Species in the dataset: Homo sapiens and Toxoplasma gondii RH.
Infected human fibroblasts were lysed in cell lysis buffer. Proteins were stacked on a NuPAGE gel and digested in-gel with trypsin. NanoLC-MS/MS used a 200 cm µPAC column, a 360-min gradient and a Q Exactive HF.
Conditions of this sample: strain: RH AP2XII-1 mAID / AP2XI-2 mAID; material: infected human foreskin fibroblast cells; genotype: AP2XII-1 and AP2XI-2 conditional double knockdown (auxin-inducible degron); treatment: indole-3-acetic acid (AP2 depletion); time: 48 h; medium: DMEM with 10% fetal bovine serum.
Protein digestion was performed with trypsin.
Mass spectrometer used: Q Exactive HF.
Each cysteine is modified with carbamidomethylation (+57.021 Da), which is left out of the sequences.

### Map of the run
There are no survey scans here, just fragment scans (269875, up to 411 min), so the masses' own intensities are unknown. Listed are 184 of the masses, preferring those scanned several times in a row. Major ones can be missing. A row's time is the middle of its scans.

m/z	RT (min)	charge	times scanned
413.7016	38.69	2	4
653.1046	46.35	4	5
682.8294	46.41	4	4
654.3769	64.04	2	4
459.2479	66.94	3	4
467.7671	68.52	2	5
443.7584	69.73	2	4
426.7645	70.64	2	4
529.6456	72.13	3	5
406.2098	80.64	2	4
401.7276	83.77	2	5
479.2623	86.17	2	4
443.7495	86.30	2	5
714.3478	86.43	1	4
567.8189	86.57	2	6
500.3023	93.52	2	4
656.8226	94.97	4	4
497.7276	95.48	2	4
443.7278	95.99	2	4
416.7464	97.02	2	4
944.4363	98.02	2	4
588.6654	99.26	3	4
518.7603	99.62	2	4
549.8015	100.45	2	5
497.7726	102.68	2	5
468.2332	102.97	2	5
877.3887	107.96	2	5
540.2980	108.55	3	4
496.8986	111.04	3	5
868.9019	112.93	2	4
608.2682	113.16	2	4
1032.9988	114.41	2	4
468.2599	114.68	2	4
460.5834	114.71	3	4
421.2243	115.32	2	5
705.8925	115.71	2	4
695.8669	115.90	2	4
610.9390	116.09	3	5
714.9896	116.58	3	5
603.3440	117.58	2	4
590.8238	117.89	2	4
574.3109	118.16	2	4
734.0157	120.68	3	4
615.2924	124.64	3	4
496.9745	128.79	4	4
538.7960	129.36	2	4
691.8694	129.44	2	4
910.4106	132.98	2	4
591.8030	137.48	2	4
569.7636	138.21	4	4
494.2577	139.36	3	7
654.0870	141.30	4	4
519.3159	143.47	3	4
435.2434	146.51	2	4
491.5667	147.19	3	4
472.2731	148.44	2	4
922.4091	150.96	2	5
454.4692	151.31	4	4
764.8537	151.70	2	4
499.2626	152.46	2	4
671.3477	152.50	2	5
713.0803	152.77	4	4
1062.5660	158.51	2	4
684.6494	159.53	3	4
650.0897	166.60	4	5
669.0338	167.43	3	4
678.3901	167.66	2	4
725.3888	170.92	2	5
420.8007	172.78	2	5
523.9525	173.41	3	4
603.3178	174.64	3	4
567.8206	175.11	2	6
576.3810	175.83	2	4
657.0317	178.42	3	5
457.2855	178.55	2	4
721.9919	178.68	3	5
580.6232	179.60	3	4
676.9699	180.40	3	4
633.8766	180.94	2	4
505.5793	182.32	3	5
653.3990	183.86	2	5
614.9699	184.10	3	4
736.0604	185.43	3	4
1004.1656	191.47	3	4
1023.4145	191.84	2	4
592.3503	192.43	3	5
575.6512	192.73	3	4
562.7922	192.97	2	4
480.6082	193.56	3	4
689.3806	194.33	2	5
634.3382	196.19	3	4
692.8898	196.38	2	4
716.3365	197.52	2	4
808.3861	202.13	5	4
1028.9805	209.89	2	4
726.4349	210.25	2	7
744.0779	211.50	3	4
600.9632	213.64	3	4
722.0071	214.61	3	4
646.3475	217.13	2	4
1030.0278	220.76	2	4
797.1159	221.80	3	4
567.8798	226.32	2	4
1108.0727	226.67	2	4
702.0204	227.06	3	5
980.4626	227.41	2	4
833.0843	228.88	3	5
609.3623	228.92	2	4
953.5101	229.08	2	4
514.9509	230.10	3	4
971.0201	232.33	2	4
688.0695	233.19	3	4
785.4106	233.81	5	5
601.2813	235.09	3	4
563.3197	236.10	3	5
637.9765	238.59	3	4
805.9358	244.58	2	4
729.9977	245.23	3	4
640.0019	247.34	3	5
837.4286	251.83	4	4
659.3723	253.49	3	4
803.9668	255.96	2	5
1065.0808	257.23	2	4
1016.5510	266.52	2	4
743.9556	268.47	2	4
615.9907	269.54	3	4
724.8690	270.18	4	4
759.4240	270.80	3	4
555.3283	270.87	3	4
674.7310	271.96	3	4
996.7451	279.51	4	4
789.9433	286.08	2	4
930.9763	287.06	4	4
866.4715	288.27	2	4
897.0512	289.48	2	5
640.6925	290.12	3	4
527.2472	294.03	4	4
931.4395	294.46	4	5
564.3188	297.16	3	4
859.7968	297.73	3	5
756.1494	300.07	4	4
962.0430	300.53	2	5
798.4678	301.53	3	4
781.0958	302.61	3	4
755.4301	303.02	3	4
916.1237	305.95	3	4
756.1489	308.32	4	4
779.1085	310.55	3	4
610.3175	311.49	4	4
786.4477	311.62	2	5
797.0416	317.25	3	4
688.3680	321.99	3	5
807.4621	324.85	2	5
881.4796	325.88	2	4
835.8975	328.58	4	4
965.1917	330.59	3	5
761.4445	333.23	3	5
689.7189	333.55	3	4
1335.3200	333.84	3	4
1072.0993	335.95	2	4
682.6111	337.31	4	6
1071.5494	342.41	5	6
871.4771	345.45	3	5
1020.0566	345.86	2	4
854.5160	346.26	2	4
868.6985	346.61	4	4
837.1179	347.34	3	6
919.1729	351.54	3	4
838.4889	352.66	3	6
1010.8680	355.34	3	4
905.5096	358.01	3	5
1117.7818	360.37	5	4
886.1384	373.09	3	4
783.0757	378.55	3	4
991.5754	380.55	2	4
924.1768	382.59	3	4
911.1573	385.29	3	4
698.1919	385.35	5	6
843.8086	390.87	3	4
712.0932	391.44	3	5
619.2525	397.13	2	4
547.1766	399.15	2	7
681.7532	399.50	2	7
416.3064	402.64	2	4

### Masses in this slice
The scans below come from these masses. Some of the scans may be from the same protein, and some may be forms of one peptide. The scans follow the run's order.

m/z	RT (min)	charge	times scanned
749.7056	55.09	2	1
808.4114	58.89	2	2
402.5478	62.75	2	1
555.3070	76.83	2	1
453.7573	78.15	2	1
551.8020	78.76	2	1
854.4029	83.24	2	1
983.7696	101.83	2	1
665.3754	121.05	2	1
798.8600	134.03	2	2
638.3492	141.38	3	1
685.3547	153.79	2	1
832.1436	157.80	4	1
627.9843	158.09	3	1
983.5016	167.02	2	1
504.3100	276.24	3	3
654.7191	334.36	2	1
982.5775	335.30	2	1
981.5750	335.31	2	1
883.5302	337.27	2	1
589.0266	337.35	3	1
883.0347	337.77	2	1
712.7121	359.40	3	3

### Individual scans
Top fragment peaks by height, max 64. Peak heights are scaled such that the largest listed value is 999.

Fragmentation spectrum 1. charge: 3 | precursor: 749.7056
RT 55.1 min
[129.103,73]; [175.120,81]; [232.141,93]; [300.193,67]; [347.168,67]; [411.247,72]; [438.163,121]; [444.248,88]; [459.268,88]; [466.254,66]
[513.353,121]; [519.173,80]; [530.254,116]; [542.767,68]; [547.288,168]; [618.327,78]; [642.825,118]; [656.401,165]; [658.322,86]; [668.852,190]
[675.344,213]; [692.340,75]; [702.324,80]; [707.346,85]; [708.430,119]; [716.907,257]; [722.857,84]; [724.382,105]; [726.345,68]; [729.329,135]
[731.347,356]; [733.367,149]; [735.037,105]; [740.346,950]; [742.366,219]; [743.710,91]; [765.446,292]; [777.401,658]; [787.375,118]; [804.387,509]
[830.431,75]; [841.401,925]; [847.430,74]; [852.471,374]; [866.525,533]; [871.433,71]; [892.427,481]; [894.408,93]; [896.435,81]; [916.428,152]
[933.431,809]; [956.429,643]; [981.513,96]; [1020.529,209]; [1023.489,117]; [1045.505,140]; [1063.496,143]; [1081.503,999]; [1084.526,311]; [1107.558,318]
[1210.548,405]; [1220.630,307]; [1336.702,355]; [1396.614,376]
Explained peaks: 513.353 is y4, 866.525 is y7, 1336.702 is y11, 668.852 is y11++, 733.367 is y12++, 847.430 is y14++, 129.103 is y1-H2O, 438.163 is b5-NH3, 743.710 is precursor-H2O+++
Sequence: QGPGDVVEEPDEEPQQPLRK 0.90
Protein: WD domain, G-beta repeat-containing protein (TGRH88_054010, A0A7J6JY28, Toxoplasma gondii)
Likely interfering peptide: IVSLKDPVDAM[+15.9949]HR (2+), giving 175.120 is y1, 300.193 is b3, 530.254 is y4, 656.401 is b6, 841.401 is y7, 956.429 is y8, 1084.526 is y9

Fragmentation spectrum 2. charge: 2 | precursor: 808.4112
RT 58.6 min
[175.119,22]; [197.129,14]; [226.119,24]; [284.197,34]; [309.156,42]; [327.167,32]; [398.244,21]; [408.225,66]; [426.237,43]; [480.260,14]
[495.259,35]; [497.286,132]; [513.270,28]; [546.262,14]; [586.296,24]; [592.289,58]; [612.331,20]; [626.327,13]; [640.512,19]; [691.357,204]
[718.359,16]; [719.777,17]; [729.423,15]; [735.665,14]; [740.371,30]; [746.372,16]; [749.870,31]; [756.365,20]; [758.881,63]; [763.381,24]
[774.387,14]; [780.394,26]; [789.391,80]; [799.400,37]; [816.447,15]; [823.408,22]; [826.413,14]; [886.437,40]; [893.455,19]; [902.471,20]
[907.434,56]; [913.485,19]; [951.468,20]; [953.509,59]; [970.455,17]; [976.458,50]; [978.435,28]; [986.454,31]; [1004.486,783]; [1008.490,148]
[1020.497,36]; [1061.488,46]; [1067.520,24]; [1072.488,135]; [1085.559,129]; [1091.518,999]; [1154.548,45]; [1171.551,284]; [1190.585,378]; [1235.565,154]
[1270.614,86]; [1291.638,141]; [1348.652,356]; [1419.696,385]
Explained peaks: 175.119 is y1, 592.289 is y5, 691.357 is y6, 907.434 is y8, 1004.486 is y9, 1091.518 is y10, 546.262 is y10++, 1190.585 is y11, 1291.638 is y12, 1348.652 is y13, 1419.696 is y14, 758.881 is y15++, 197.129 is b2, 426.237 is b5, 612.331 is b7, 749.870 is y15-H2O++, 408.225 is b5-H2O, 398.244 is a5, 799.400 is precursor-H2O++, 226.119 is int(PAG), 327.167 is int(PAGT), 513.270 is int(PAGTVS)
Sequence: VPAGTVSPTDVGVCTR 0.99
Protein: WD domain, G-beta repeat-containing protein (TGRH88_054010, A0A7J6JY28, Toxoplasma gondii)
Likely interfering peptide: VALVYGQM[+15.9949]NEPPGAR (2+), giving 284.197 is b3, 497.286 is y5, 626.327 is y6, 740.371 is y7, 1072.488 is y10

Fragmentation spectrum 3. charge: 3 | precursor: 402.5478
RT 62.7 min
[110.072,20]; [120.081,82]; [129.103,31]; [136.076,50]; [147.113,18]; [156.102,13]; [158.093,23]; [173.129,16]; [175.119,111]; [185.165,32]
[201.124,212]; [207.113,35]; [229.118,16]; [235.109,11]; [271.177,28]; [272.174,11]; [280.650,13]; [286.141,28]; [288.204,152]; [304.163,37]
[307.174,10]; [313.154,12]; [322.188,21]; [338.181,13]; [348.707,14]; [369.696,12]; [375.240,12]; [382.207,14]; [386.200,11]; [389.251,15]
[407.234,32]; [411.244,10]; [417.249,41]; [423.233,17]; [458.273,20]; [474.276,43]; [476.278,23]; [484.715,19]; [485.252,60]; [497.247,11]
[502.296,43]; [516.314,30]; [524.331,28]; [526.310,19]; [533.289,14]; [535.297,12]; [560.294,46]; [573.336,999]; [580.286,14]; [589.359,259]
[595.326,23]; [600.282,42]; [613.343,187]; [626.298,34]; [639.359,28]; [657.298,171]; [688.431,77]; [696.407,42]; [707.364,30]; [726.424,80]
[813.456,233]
Explained peaks: 175.119 is y1, 288.204 is y2, 389.251 is y3, 526.310 is y4, 613.343 is y5, 307.174 is y5++, 726.424 is y6, 813.456 is y7, 407.234 is y7++, 158.093 is y1-NH3, 271.177 is y2-NH3, 595.326 is y5-H2O, 338.181 is int(LSH), 110.072 is imm. H, 120.081 is imm. F
Sequence: ASSFSLSHTLR 0.99
Protein: WD domain, G-beta repeat-containing protein (TGRH88_054010, A0A7J6JY28, Toxoplasma gondii)

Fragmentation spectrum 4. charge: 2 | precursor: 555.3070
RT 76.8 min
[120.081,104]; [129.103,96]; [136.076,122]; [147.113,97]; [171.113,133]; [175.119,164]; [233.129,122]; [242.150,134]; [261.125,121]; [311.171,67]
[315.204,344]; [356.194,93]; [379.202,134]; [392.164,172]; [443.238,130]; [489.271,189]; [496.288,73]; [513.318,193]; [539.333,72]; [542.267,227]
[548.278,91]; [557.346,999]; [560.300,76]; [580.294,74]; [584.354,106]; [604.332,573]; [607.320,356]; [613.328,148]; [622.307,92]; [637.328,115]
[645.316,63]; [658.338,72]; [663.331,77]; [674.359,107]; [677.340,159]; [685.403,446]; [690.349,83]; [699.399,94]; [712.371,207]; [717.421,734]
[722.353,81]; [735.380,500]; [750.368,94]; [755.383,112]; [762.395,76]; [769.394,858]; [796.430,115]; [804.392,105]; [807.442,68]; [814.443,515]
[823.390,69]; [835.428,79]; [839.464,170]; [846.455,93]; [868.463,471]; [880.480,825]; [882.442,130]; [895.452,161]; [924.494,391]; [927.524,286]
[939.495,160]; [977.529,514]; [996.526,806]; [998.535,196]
Explained peaks: 147.113 is y1, 379.202 is y3, 542.267 is y4, 712.371 is y6, 769.394 is y7, 868.463 is y8, 939.495 is y9, 996.526 is y10, 171.113 is b2, 242.150 is b3, 129.103 is y1-H2O, 261.125 is y2-NH3, 814.443 is b9-H2O, 136.076 is imm. Y
Sequence: IGAVGGIYTMK 0.99
Protein: Inorganic phosphate transporter PT2 (PT2, A0A125YY03, Toxoplasma gondii)

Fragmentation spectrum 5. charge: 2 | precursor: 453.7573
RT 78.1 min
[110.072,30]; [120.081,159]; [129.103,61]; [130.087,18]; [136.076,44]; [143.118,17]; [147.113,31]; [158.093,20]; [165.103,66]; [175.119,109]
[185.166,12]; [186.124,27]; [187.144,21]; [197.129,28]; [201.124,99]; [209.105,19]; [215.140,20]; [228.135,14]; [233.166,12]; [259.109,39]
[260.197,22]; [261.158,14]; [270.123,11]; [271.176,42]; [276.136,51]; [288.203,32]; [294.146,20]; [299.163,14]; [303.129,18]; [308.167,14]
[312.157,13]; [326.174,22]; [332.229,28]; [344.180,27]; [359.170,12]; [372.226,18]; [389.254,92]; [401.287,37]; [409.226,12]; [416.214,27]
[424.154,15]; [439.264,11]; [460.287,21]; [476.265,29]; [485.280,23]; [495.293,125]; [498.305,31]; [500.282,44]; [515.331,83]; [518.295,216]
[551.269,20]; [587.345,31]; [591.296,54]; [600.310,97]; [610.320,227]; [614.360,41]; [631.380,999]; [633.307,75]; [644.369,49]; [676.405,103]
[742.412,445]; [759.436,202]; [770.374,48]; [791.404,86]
Explained peaks: 175.119 is y1, 288.203 is y2, 389.254 is y3, 518.295 is y4, 631.380 is y5, 759.436 is y6, 276.136 is b2, 158.093 is y1-NH3, 271.176 is y2-NH3, 372.226 is y3-NH3, 500.282 is y4-H2O, 742.412 is y6-NH3, 259.109 is b2-NH3, 187.144 is int(TI-CO), 197.129 is int(TI-H2O), 215.140 is int(TI), 326.174 is int(LET-H2O), 344.180 is int(LET), 120.081 is imm. F
Sequence: FQLETIR 0.99
Protein: WD domain, G-beta repeat-containing protein (TGRH88_054010, A0A7J6JY28, Toxoplasma gondii)

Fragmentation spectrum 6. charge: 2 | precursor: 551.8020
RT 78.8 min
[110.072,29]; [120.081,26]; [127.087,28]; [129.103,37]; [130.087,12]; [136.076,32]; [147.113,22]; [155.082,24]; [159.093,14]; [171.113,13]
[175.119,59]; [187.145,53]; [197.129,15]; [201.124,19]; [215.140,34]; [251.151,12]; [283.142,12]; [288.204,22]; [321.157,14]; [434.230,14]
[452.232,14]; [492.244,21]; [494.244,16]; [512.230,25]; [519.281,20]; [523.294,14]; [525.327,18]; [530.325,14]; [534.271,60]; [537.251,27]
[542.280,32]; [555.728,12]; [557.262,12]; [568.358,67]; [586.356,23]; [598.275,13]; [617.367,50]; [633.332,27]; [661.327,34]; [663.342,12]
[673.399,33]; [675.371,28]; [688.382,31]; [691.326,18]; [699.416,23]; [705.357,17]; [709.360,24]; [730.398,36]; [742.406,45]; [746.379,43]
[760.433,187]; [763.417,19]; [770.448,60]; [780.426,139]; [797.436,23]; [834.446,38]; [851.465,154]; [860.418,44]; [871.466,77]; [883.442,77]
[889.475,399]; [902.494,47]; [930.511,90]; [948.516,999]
Explained peaks: 175.119 is y1, 288.204 is y2, 617.367 is y5, 780.426 is y6, 851.465 is y7, 948.516 is y8, 523.294 is y9++, 155.082 is b2, 834.446 is y7-NH3, 930.511 is y8-H2O, 127.087 is a2, 201.124 is int(SL), 136.076 is imm. Y
Sequence: GPPAYSLEIR 0.99
Protein: Inorganic phosphate transporter PT2 (PT2, A0A125YY03, Toxoplasma gondii)

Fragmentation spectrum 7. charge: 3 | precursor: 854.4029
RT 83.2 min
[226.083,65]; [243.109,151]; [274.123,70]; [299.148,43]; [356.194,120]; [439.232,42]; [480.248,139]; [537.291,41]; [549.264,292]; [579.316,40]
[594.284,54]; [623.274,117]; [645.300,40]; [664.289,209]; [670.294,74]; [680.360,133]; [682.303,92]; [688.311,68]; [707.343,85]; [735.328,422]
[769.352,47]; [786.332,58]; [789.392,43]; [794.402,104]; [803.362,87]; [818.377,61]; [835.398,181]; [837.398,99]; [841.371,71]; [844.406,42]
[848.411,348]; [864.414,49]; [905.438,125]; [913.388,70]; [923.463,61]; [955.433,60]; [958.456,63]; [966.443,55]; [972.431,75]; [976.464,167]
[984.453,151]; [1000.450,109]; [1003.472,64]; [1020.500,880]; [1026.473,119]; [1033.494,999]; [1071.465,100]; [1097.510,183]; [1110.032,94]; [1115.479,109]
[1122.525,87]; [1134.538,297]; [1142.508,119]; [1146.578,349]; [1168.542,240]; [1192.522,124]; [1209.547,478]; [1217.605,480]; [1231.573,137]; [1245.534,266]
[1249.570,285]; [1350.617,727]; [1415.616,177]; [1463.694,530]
Explained peaks: 549.264 is y5, 664.289 is y6, 735.328 is y7, 848.411 is y8, 976.464 is y9, 1033.494 is y10, 1146.578 is y11, 1217.605 is y12, 274.123 is b3, 1245.534 is b14, 1415.616 is b16, 958.456 is y9-H2O, 905.438 is b20-NH3++, 1026.473 is b23-H2O++
Sequence: MAAASSGSSAHTDAVALGQLADGSETR 0.90
Protein: WD domain, G-beta repeat-containing protein (TGRH88_054010, A0A7J6JY28, Toxoplasma gondii)

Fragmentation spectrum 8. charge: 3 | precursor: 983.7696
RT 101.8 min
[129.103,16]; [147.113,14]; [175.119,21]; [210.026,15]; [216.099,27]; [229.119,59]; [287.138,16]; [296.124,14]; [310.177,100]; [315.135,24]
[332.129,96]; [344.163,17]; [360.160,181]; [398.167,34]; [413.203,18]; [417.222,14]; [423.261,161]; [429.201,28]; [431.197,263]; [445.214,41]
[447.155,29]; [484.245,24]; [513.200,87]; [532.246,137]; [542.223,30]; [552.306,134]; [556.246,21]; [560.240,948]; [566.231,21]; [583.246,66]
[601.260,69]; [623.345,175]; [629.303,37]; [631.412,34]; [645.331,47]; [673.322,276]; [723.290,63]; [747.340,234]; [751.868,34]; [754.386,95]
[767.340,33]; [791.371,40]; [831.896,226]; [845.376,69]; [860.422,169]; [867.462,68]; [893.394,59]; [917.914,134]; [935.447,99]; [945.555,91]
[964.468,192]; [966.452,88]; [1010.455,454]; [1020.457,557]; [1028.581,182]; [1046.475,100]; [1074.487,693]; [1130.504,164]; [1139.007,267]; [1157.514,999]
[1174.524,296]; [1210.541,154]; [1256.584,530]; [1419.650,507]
Explained peaks: 175.119 is y1, 747.340 is y5, 860.422 is y6, 1020.457 is y7, 1157.514 is y8, 1256.584 is y9, 1419.650 is y10, 831.896 is y13++, 917.914 is y15++, 1010.455 is y17++, 1074.487 is y19++, 1139.007 is y20++, 1174.524 is y21++, 216.099 is b3, 287.138 is b4, 601.260 is b7, 1130.504 is y20-NH3++, 398.167 is b5-H2O, 513.200 is b6-NH3, 583.246 is b7-H2O
Sequence: SAGAENAAEGAGQGDSGVYVHCIWEQER selected as M+1 0.99
Protein: WD domain, G-beta repeat-containing protein (TGRH88_054010, A0A7J6JY28, Toxoplasma gondii)

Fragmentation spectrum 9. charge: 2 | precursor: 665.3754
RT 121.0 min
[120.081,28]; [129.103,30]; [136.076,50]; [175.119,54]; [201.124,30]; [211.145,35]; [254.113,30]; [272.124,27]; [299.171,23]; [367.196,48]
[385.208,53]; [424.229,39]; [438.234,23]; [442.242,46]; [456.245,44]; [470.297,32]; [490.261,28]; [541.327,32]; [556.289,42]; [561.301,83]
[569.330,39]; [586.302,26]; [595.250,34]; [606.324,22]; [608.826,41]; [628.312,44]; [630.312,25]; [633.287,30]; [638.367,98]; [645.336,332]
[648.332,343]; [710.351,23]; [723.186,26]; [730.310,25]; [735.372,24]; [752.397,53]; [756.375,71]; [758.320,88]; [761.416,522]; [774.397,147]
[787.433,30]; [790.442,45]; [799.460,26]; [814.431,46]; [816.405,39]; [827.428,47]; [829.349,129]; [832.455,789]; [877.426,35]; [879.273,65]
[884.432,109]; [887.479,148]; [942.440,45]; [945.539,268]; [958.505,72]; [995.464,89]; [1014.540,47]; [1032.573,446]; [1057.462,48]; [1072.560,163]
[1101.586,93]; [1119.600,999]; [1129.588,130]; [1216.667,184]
Explained peaks: 175.119 is y1, 490.261 is y4, 561.301 is y5, 648.332 is y6, 761.416 is y7, 832.455 is y8, 945.539 is y9, 1032.573 is y10, 1119.600 is y11, 608.826 is y12++, 211.145 is b2, 385.208 is b4, 569.330 is b6, 1101.586 is y11-H2O, 367.196 is b4-H2O, 201.124 is int(SL), 254.113 is int(PSS-H2O), 272.124 is int(PSS), 456.245 is int(PSSLA)
Sequence: LPSSLALSASLDR 0.99
Protein: WD domain, G-beta repeat-containing protein (TGRH88_054010, A0A7J6JY28, Toxoplasma gondii)
Likely interfering peptide: DHGVEGYALDWNPVHTGK (3+), giving 442.242 is y4, 595.250 is b6, 638.367 is y6, 829.349 is b8, 1057.462 is b10

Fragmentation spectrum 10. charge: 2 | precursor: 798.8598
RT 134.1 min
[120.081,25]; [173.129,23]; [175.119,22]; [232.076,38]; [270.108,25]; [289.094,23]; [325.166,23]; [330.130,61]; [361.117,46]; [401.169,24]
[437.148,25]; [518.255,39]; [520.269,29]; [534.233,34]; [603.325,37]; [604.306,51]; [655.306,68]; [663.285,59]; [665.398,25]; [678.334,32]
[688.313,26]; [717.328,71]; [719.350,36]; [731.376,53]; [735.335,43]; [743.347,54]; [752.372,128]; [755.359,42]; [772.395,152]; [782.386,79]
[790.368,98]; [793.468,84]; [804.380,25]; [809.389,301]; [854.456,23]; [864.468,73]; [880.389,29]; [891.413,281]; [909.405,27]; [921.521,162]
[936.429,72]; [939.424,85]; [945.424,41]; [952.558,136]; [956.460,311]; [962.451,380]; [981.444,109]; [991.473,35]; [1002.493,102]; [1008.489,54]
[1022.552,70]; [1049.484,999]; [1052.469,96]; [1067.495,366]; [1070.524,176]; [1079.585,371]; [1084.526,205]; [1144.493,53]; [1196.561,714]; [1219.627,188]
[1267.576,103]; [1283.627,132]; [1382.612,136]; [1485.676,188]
Explained peaks: 175.119 is y1, 603.325 is y4, 731.376 is y5, 891.413 is y6, 962.451 is y7, 1049.484 is y8, 1196.561 is y9, 1267.576 is y10, 1382.612 is y11, 330.130 is b3, 401.169 is b4, 945.424 is y7-NH3, 120.081 is imm. F
Sequence: VDDAFSACQWEIR 0.99
Protein: WD domain, G-beta repeat-containing protein (TGRH88_054010, A0A7J6JY28, Toxoplasma gondii)

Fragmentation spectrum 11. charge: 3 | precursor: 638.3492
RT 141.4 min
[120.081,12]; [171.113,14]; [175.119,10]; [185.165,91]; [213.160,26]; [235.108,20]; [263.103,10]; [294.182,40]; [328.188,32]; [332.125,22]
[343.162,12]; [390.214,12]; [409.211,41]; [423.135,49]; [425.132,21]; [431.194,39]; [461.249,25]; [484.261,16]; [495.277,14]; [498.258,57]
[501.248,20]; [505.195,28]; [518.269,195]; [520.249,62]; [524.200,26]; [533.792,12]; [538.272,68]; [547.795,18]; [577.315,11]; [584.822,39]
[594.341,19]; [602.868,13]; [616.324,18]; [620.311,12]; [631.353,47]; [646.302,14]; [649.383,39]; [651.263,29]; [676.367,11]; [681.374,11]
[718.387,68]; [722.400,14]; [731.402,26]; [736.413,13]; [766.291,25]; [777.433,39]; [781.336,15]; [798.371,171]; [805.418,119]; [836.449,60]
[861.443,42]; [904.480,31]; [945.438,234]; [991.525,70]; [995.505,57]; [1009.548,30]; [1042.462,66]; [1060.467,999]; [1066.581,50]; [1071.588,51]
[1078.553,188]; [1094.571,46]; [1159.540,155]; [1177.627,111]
Explained peaks: 175.119 is y1, 390.214 is y4, 461.249 is y5, 518.269 is y6, 631.353 is y7, 718.387 is y8, 805.418 is y9, 904.480 is y10, 991.525 is y11, 1078.553 is y12, 1177.627 is y13, 836.449 is y17++, 171.113 is b2, 736.413 is b7, 1009.548 is b10, 501.248 is y6-NH3, 594.341 is int(PIFHV), 681.374 is int(PIFHVS), 120.081 is imm. F
Sequence: LGAPIFHVSSVSSLGASGAR 0.99
Protein: WD domain, G-beta repeat-containing protein (TGRH88_054010, A0A7J6JY28, Toxoplasma gondii)

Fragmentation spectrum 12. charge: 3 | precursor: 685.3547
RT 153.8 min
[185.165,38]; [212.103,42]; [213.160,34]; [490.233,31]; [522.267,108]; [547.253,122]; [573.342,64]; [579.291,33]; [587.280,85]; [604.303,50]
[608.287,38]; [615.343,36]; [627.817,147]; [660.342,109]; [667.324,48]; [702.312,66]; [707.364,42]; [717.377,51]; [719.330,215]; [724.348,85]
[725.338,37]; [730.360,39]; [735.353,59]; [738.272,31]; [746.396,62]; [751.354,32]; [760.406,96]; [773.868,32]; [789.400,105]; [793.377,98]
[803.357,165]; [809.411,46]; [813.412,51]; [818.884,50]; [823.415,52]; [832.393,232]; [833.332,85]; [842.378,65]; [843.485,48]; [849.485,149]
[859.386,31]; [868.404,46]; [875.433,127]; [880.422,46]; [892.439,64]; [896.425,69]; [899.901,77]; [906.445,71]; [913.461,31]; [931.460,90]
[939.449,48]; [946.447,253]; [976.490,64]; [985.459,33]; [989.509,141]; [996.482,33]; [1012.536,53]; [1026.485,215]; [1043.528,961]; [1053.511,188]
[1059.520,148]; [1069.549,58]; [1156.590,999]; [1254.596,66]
Explained peaks: 490.233 is y5, 547.253 is y6, 1069.549 is y10, 809.411 is y15++, 939.449 is y9-NH3
Sequence: HTVVAYKDAIYVFGGDNGK 0.65
Protein: Leucine-zipper-like transcriptional regulator 1 (LZTR1, Q8N653, Homo sapiens), if the peptide is right

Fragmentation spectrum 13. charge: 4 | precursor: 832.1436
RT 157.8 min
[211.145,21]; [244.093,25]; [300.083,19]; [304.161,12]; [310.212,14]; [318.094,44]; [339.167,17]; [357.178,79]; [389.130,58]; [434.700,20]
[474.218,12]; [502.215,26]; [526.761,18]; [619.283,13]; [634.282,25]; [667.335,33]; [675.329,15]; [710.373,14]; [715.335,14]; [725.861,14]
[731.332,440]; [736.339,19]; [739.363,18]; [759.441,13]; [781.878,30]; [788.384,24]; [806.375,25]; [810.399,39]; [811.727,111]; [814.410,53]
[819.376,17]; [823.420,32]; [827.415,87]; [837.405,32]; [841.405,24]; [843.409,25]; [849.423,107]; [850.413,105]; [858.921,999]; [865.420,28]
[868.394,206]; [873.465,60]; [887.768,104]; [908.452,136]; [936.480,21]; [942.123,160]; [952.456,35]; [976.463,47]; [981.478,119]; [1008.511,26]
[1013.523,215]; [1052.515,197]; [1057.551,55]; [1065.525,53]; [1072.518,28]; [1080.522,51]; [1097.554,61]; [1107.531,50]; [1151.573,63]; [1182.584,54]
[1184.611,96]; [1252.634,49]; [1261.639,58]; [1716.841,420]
Explained peaks: 304.161 is y2, 634.282 is y6, 731.332 is y7, 868.394 is y8, 434.700 is y8++, 981.478 is y9, 1052.515 is y10, 526.761 is y10++, 1151.573 is y11, 1252.634 is y12, 976.463 is y18++, 811.727 is y22+++, 849.423 is y23+++, 887.768 is y24+++, 942.123 is y25+++, 318.094 is b3, 389.130 is b4, 502.215 is b5, 300.083 is b3-H2O, 474.218 is a5
Sequence: DSDALYDLPLRDPEEDQTTVALHPGSGEER 0.99
Protein: Inorganic phosphate transporter PT2 (PT2, A0A125YY03, Toxoplasma gondii)
Likely interfering peptide: QDIIPLVPGGTGYSSHNTVEGVVR (3+), giving 244.093 is b2, 357.178 is b3, 759.441 is y7, 1184.611 is y11, 1716.841 is y17

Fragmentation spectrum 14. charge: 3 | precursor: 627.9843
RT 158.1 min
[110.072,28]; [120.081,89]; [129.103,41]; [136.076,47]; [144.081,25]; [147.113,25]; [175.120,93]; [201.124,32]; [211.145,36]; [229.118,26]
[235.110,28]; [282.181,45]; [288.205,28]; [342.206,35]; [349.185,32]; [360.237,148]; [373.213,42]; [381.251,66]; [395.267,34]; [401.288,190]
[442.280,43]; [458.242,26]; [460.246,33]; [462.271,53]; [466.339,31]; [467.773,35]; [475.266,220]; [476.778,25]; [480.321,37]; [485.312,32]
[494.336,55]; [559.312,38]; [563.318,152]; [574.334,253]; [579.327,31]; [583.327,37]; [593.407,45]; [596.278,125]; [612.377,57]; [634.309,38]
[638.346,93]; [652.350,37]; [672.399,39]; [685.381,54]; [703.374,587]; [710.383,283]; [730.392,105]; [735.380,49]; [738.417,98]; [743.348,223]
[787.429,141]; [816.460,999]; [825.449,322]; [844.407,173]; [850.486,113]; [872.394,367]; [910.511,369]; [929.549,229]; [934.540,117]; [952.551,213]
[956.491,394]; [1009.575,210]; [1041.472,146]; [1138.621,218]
Explained peaks: 175.120 is y1, 349.185 is y3, 462.271 is y4, 563.318 is y5, 710.383 is y6, 910.511 is y8, 1009.575 is y9, 1138.621 is y10, 638.346 is y11++, 730.392 is y13++, 1041.472 is b10-H2O, 110.072 is imm. H, 120.081 is imm. F
Sequence: TSFSPSHEVSIFTLSSR 0.99
Protein: WD domain, G-beta repeat-containing protein (TGRH88_054010, A0A7J6JY28, Toxoplasma gondii)

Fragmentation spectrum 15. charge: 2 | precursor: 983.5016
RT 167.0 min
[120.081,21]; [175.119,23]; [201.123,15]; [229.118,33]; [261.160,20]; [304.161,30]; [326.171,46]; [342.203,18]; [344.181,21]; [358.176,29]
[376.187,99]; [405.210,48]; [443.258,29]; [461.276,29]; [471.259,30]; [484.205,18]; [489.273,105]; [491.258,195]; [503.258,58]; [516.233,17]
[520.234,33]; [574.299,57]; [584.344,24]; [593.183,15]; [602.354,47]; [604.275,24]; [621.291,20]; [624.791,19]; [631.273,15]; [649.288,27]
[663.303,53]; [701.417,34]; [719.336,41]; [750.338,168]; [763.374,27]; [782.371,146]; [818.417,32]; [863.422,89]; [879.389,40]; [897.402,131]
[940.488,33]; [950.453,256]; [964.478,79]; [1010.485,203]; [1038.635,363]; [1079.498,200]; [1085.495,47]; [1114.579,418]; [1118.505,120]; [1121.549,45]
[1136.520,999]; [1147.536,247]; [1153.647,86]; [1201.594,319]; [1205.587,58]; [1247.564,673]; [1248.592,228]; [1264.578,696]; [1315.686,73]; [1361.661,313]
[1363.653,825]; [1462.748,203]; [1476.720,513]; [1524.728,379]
Explained peaks: 175.119 is y1, 491.258 is y5, 663.303 is y7, 750.338 is y8, 863.422 is y9, 950.453 is y10, 1079.498 is y11, 1136.520 is y12, 1264.578 is y13, 1363.653 is y14, 1476.720 is y15, 229.118 is b2, 376.187 is b3, 489.273 is b4, 602.354 is b5, 701.417 is b6, 1118.505 is y12-H2O, 358.176 is b3-H2O, 471.259 is b4-H2O, 584.344 is b5-H2O, 201.123 is a2, 461.276 is a4, 261.160 is int(FL), 120.081 is imm. F
Sequence: EVFLLVQGESLSGDGTASR selected as M+1 0.99
Protein: WD domain, G-beta repeat-containing protein (TGRH88_054010, A0A7J6JY28, Toxoplasma gondii)

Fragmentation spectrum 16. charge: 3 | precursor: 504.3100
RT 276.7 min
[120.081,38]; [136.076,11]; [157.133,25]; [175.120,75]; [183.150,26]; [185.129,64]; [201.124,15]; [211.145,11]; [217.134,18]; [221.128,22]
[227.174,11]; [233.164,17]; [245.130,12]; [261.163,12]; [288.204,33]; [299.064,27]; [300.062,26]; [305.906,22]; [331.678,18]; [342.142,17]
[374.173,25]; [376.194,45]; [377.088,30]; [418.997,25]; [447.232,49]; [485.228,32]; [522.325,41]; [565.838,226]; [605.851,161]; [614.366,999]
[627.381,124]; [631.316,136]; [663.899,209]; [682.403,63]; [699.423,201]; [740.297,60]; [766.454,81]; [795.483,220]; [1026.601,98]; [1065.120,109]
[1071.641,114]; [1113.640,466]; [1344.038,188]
Explained peaks: 175.120 is y1, 627.381 is y5, 522.325 is y8++, 565.838 is y9++, 614.366 is y10++, 663.899 is y11++, 699.423 is y12++, 185.129 is b2, 766.454 is y6-NH3, 1026.601 is y8-NH3, 1113.640 is y9-NH3, 605.851 is y10-NH3++, 157.133 is a2, 183.150 is int(PL-CO), 211.145 is int(PL), 227.174 is int(LL), 233.164 is int(FL-CO), 261.163 is int(FL), 120.081 is imm. F
Sequence: LAVPSFLRPLLER 0.99
Protein: WD domain, G-beta repeat-containing protein (TGRH88_054010, A0A7J6JY28, Toxoplasma gondii)

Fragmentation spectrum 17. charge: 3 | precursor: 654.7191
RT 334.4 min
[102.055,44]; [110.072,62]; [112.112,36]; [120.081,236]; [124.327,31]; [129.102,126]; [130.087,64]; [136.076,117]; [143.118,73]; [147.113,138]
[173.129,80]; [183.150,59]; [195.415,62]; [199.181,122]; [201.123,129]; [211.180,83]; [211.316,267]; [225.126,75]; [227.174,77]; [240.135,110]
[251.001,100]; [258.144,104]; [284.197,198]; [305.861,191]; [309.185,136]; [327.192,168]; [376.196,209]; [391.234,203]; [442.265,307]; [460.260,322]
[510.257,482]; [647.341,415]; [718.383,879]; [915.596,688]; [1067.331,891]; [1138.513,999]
Explained peaks: 376.196 is y4, 647.341 is y7, 718.383 is y8, 201.123 is b2, 442.265 is b5, 173.129 is a2, 240.135 is int(VAS-H2O), 258.144 is int(VAS), 284.197 is int(AVL), 391.234 is int(PPPV)
Sequence: LSAAVLPPPVSLVASALGSGR 0.90
Protein: WD domain, G-beta repeat-containing protein (TGRH88_054010, A0A7J6JY28, Toxoplasma gondii)

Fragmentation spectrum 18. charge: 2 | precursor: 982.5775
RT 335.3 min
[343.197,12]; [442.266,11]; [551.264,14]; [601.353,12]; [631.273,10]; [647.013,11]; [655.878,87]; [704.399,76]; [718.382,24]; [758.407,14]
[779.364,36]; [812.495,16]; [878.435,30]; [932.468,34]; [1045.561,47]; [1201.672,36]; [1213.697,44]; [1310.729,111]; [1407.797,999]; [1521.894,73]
Explained peaks: 718.382 is y8, 1213.697 is y13, 1310.729 is y14, 655.878 is y14++, 1407.797 is y15, 704.399 is y15++, 343.197 is b4, 442.266 is b5
Sequence: LSAAVLPPPVSLVASALGSGR selected as M+2 0.90
Protein: WD domain, G-beta repeat-containing protein (TGRH88_054010, A0A7J6JY28, Toxoplasma gondii)

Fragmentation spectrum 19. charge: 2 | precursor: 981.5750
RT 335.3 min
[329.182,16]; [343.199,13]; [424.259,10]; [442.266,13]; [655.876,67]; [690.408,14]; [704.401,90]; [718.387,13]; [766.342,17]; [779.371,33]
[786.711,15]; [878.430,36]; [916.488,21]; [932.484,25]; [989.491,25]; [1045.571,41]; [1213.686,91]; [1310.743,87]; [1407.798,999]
Explained peaks: 718.387 is y8, 1213.686 is y13, 1310.743 is y14, 655.876 is y14++, 1407.798 is y15, 704.401 is y15++, 343.199 is b4, 442.266 is b5, 424.259 is b5-H2O, 329.182 is int(SAAV)
Sequence: LSAAVLPPPVSLVASALGSGR 0.90
Protein: WD domain, G-beta repeat-containing protein (TGRH88_054010, A0A7J6JY28, Toxoplasma gondii)

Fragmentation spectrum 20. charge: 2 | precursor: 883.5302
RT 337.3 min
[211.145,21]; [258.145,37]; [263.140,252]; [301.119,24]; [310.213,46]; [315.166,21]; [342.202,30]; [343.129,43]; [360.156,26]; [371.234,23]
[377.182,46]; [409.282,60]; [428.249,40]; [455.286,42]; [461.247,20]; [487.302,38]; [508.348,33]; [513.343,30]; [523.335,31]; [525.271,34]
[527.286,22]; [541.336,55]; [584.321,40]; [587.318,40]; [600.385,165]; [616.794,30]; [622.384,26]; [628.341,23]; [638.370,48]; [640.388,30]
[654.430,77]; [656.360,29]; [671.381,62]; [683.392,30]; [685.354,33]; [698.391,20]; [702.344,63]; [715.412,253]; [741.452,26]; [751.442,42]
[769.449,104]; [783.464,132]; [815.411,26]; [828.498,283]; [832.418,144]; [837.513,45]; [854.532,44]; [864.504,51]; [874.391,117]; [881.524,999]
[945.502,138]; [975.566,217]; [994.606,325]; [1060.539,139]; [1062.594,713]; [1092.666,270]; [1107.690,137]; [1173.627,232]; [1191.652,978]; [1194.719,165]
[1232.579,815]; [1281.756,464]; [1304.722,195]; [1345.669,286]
Explained peaks: 461.247 is y4, 671.381 is y6, 881.524 is y8, 994.606 is y9, 1107.690 is y10, 1194.719 is y11, 1281.756 is y12, 258.145 is b3, 371.234 is b4
Sequence: SGLLLSSLLPLPLSQAR selected as M+1 0.90
Protein: WD domain, G-beta repeat-containing protein (TGRH88_054010, A0A7J6JY28, Toxoplasma gondii)

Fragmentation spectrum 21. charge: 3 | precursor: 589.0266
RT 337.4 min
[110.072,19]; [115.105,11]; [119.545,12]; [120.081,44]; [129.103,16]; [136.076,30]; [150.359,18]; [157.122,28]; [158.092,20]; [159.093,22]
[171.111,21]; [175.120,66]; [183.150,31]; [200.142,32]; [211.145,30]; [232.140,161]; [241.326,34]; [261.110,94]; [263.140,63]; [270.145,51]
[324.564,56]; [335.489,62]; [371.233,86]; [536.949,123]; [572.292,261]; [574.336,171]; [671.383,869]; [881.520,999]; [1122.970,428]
Explained peaks: 175.120 is y1, 574.336 is y5, 671.383 is y6, 881.520 is y8, 371.233 is b4, 158.092 is y1-NH3, 183.150 is int(LP-CO), 211.145 is int(LP)
Sequence: SGLLLSSLLPLPLSQAR 0.90
Protein: WD domain, G-beta repeat-containing protein (TGRH88_054010, A0A7J6JY28, Toxoplasma gondii)

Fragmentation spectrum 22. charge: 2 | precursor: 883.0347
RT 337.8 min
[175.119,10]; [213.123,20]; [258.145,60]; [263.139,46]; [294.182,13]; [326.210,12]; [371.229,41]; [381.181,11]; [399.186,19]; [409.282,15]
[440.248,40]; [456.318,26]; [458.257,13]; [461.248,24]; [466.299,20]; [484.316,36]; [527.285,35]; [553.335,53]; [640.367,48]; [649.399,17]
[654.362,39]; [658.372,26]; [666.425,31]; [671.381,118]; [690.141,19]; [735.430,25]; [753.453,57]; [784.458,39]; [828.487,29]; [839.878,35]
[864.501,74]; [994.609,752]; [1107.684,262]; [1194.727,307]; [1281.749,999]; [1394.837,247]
The same neutral mass as scan 21, at another charge and at about the same time. The peaks in common include scan 21's b4, y1 and y6.
Explained peaks: 175.119 is y1, 461.248 is y4, 671.381 is y6, 784.458 is y7, 994.609 is y9, 1107.684 is y10, 1194.727 is y11, 1281.749 is y12, 1394.837 is y13, 258.145 is b3, 371.229 is b4, 484.316 is b5, 658.372 is b7, 654.362 is y6-NH3, 864.501 is y8-NH3, 466.299 is b5-H2O, 553.335 is b6-H2O, 640.367 is b7-H2O, 753.453 is b8-H2O, 456.318 is a5
Sequence: SGLLLSSLLPLPLSQAR 0.99
Protein: WD domain, G-beta repeat-containing protein (TGRH88_054010, A0A7J6JY28, Toxoplasma gondii)

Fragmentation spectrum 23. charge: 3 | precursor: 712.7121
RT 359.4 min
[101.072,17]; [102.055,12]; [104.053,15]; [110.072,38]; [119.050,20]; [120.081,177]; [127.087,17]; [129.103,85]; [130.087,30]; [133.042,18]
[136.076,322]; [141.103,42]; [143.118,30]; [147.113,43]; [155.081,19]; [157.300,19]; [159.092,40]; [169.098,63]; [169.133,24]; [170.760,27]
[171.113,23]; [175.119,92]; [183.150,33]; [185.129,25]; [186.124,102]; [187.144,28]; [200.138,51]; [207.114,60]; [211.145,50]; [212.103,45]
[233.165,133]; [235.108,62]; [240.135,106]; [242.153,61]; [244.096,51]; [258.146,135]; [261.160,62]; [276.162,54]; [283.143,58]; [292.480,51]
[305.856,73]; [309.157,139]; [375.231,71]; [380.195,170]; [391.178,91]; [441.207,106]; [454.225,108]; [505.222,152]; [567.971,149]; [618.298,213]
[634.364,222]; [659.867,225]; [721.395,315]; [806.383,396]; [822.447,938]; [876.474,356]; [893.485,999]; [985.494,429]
Explained peaks: no ion series assigned
Sequence: unidentified

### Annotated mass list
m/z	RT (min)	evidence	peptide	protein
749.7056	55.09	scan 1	QGPGDVVEEPDEEPQQPLRK	WD domain, G-beta repeat-containing protein (A0A7J6JY28)
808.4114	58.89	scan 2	VPAGTVSPTDVGVCTR	WD domain, G-beta repeat-containing protein (A0A7J6JY28)
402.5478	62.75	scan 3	ASSFSLSHTLR	WD domain, G-beta repeat-containing protein (A0A7J6JY28)
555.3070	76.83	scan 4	IGAVGGIYTMK	PT2
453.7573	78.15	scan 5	FQLETIR	WD domain, G-beta repeat-containing protein (A0A7J6JY28)
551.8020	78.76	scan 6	GPPAYSLEIR	PT2
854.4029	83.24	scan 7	MAAASSGSSAHTDAVALGQLADGSETR	WD domain, G-beta repeat-containing protein (A0A7J6JY28)
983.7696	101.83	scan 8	SAGAENAAEGAGQGDSGVYVHCIWEQER selected as M+1	WD domain, G-beta repeat-containing protein (A0A7J6JY28)
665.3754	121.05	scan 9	LPSSLALSASLDR	WD domain, G-beta repeat-containing protein (A0A7J6JY28)
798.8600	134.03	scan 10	VDDAFSACQWEIR	WD domain, G-beta repeat-containing protein (A0A7J6JY28)
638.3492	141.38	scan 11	LGAPIFHVSSVSSLGASGAR	WD domain, G-beta repeat-containing protein (A0A7J6JY28)
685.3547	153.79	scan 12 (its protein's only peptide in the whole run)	HTVVAYKDAIYVFGGDNGK (uncertain)	LZTR1, if the peptide is right (rests on one peptide)
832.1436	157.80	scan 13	DSDALYDLPLRDPEEDQTTVALHPGSGEER	PT2
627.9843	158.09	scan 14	TSFSPSHEVSIFTLSSR	WD domain, G-beta repeat-containing protein (A0A7J6JY28)
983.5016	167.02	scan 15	EVFLLVQGESLSGDGTASR selected as M+1	WD domain, G-beta repeat-containing protein (A0A7J6JY28)
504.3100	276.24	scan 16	LAVPSFLRPLLER	WD domain, G-beta repeat-containing protein (A0A7J6JY28)
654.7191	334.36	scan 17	LSAAVLPPPVSLVASALGSGR	WD domain, G-beta repeat-containing protein (A0A7J6JY28)
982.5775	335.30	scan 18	LSAAVLPPPVSLVASALGSGR selected as M+2	WD domain, G-beta repeat-containing protein (A0A7J6JY28)
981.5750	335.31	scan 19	LSAAVLPPPVSLVASALGSGR	WD domain, G-beta repeat-containing protein (A0A7J6JY28)
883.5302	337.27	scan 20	SGLLLSSLLPLPLSQAR selected as M+1	WD domain, G-beta repeat-containing protein (A0A7J6JY28)
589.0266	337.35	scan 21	SGLLLSSLLPLPLSQAR	WD domain, G-beta repeat-containing protein (A0A7J6JY28)
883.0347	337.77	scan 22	SGLLLSSLLPLPLSQAR	WD domain, G-beta repeat-containing protein (A0A7J6JY28)
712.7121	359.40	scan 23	unlabelled	-

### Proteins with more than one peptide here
- Scans 1, 2, 3, 5, 7, 8, 9, 10, 11, 14, 15, 16, 17, 18, 19, 20, 21 and 22: 14 peptides of WD domain, G-beta repeat-containing protein (TGRH88_054010, A0A7J6JY28, Toxoplasma gondii). These scans cover residues 213-225, 264-282, 428-448, 520-539, 705-721, 729-741, 800-812, 971-981, 991-1017, 1124-1140, 1180-1207 and 1247-1289 of its 1462 residues.
- Scans 4, 6 and 13: 3 peptides of Inorganic phosphate transporter PT2 (PT2, A0A125YY03, Toxoplasma gondii). These scans cover residues 23-52, 91-100 and 485-495 of its 563 residues.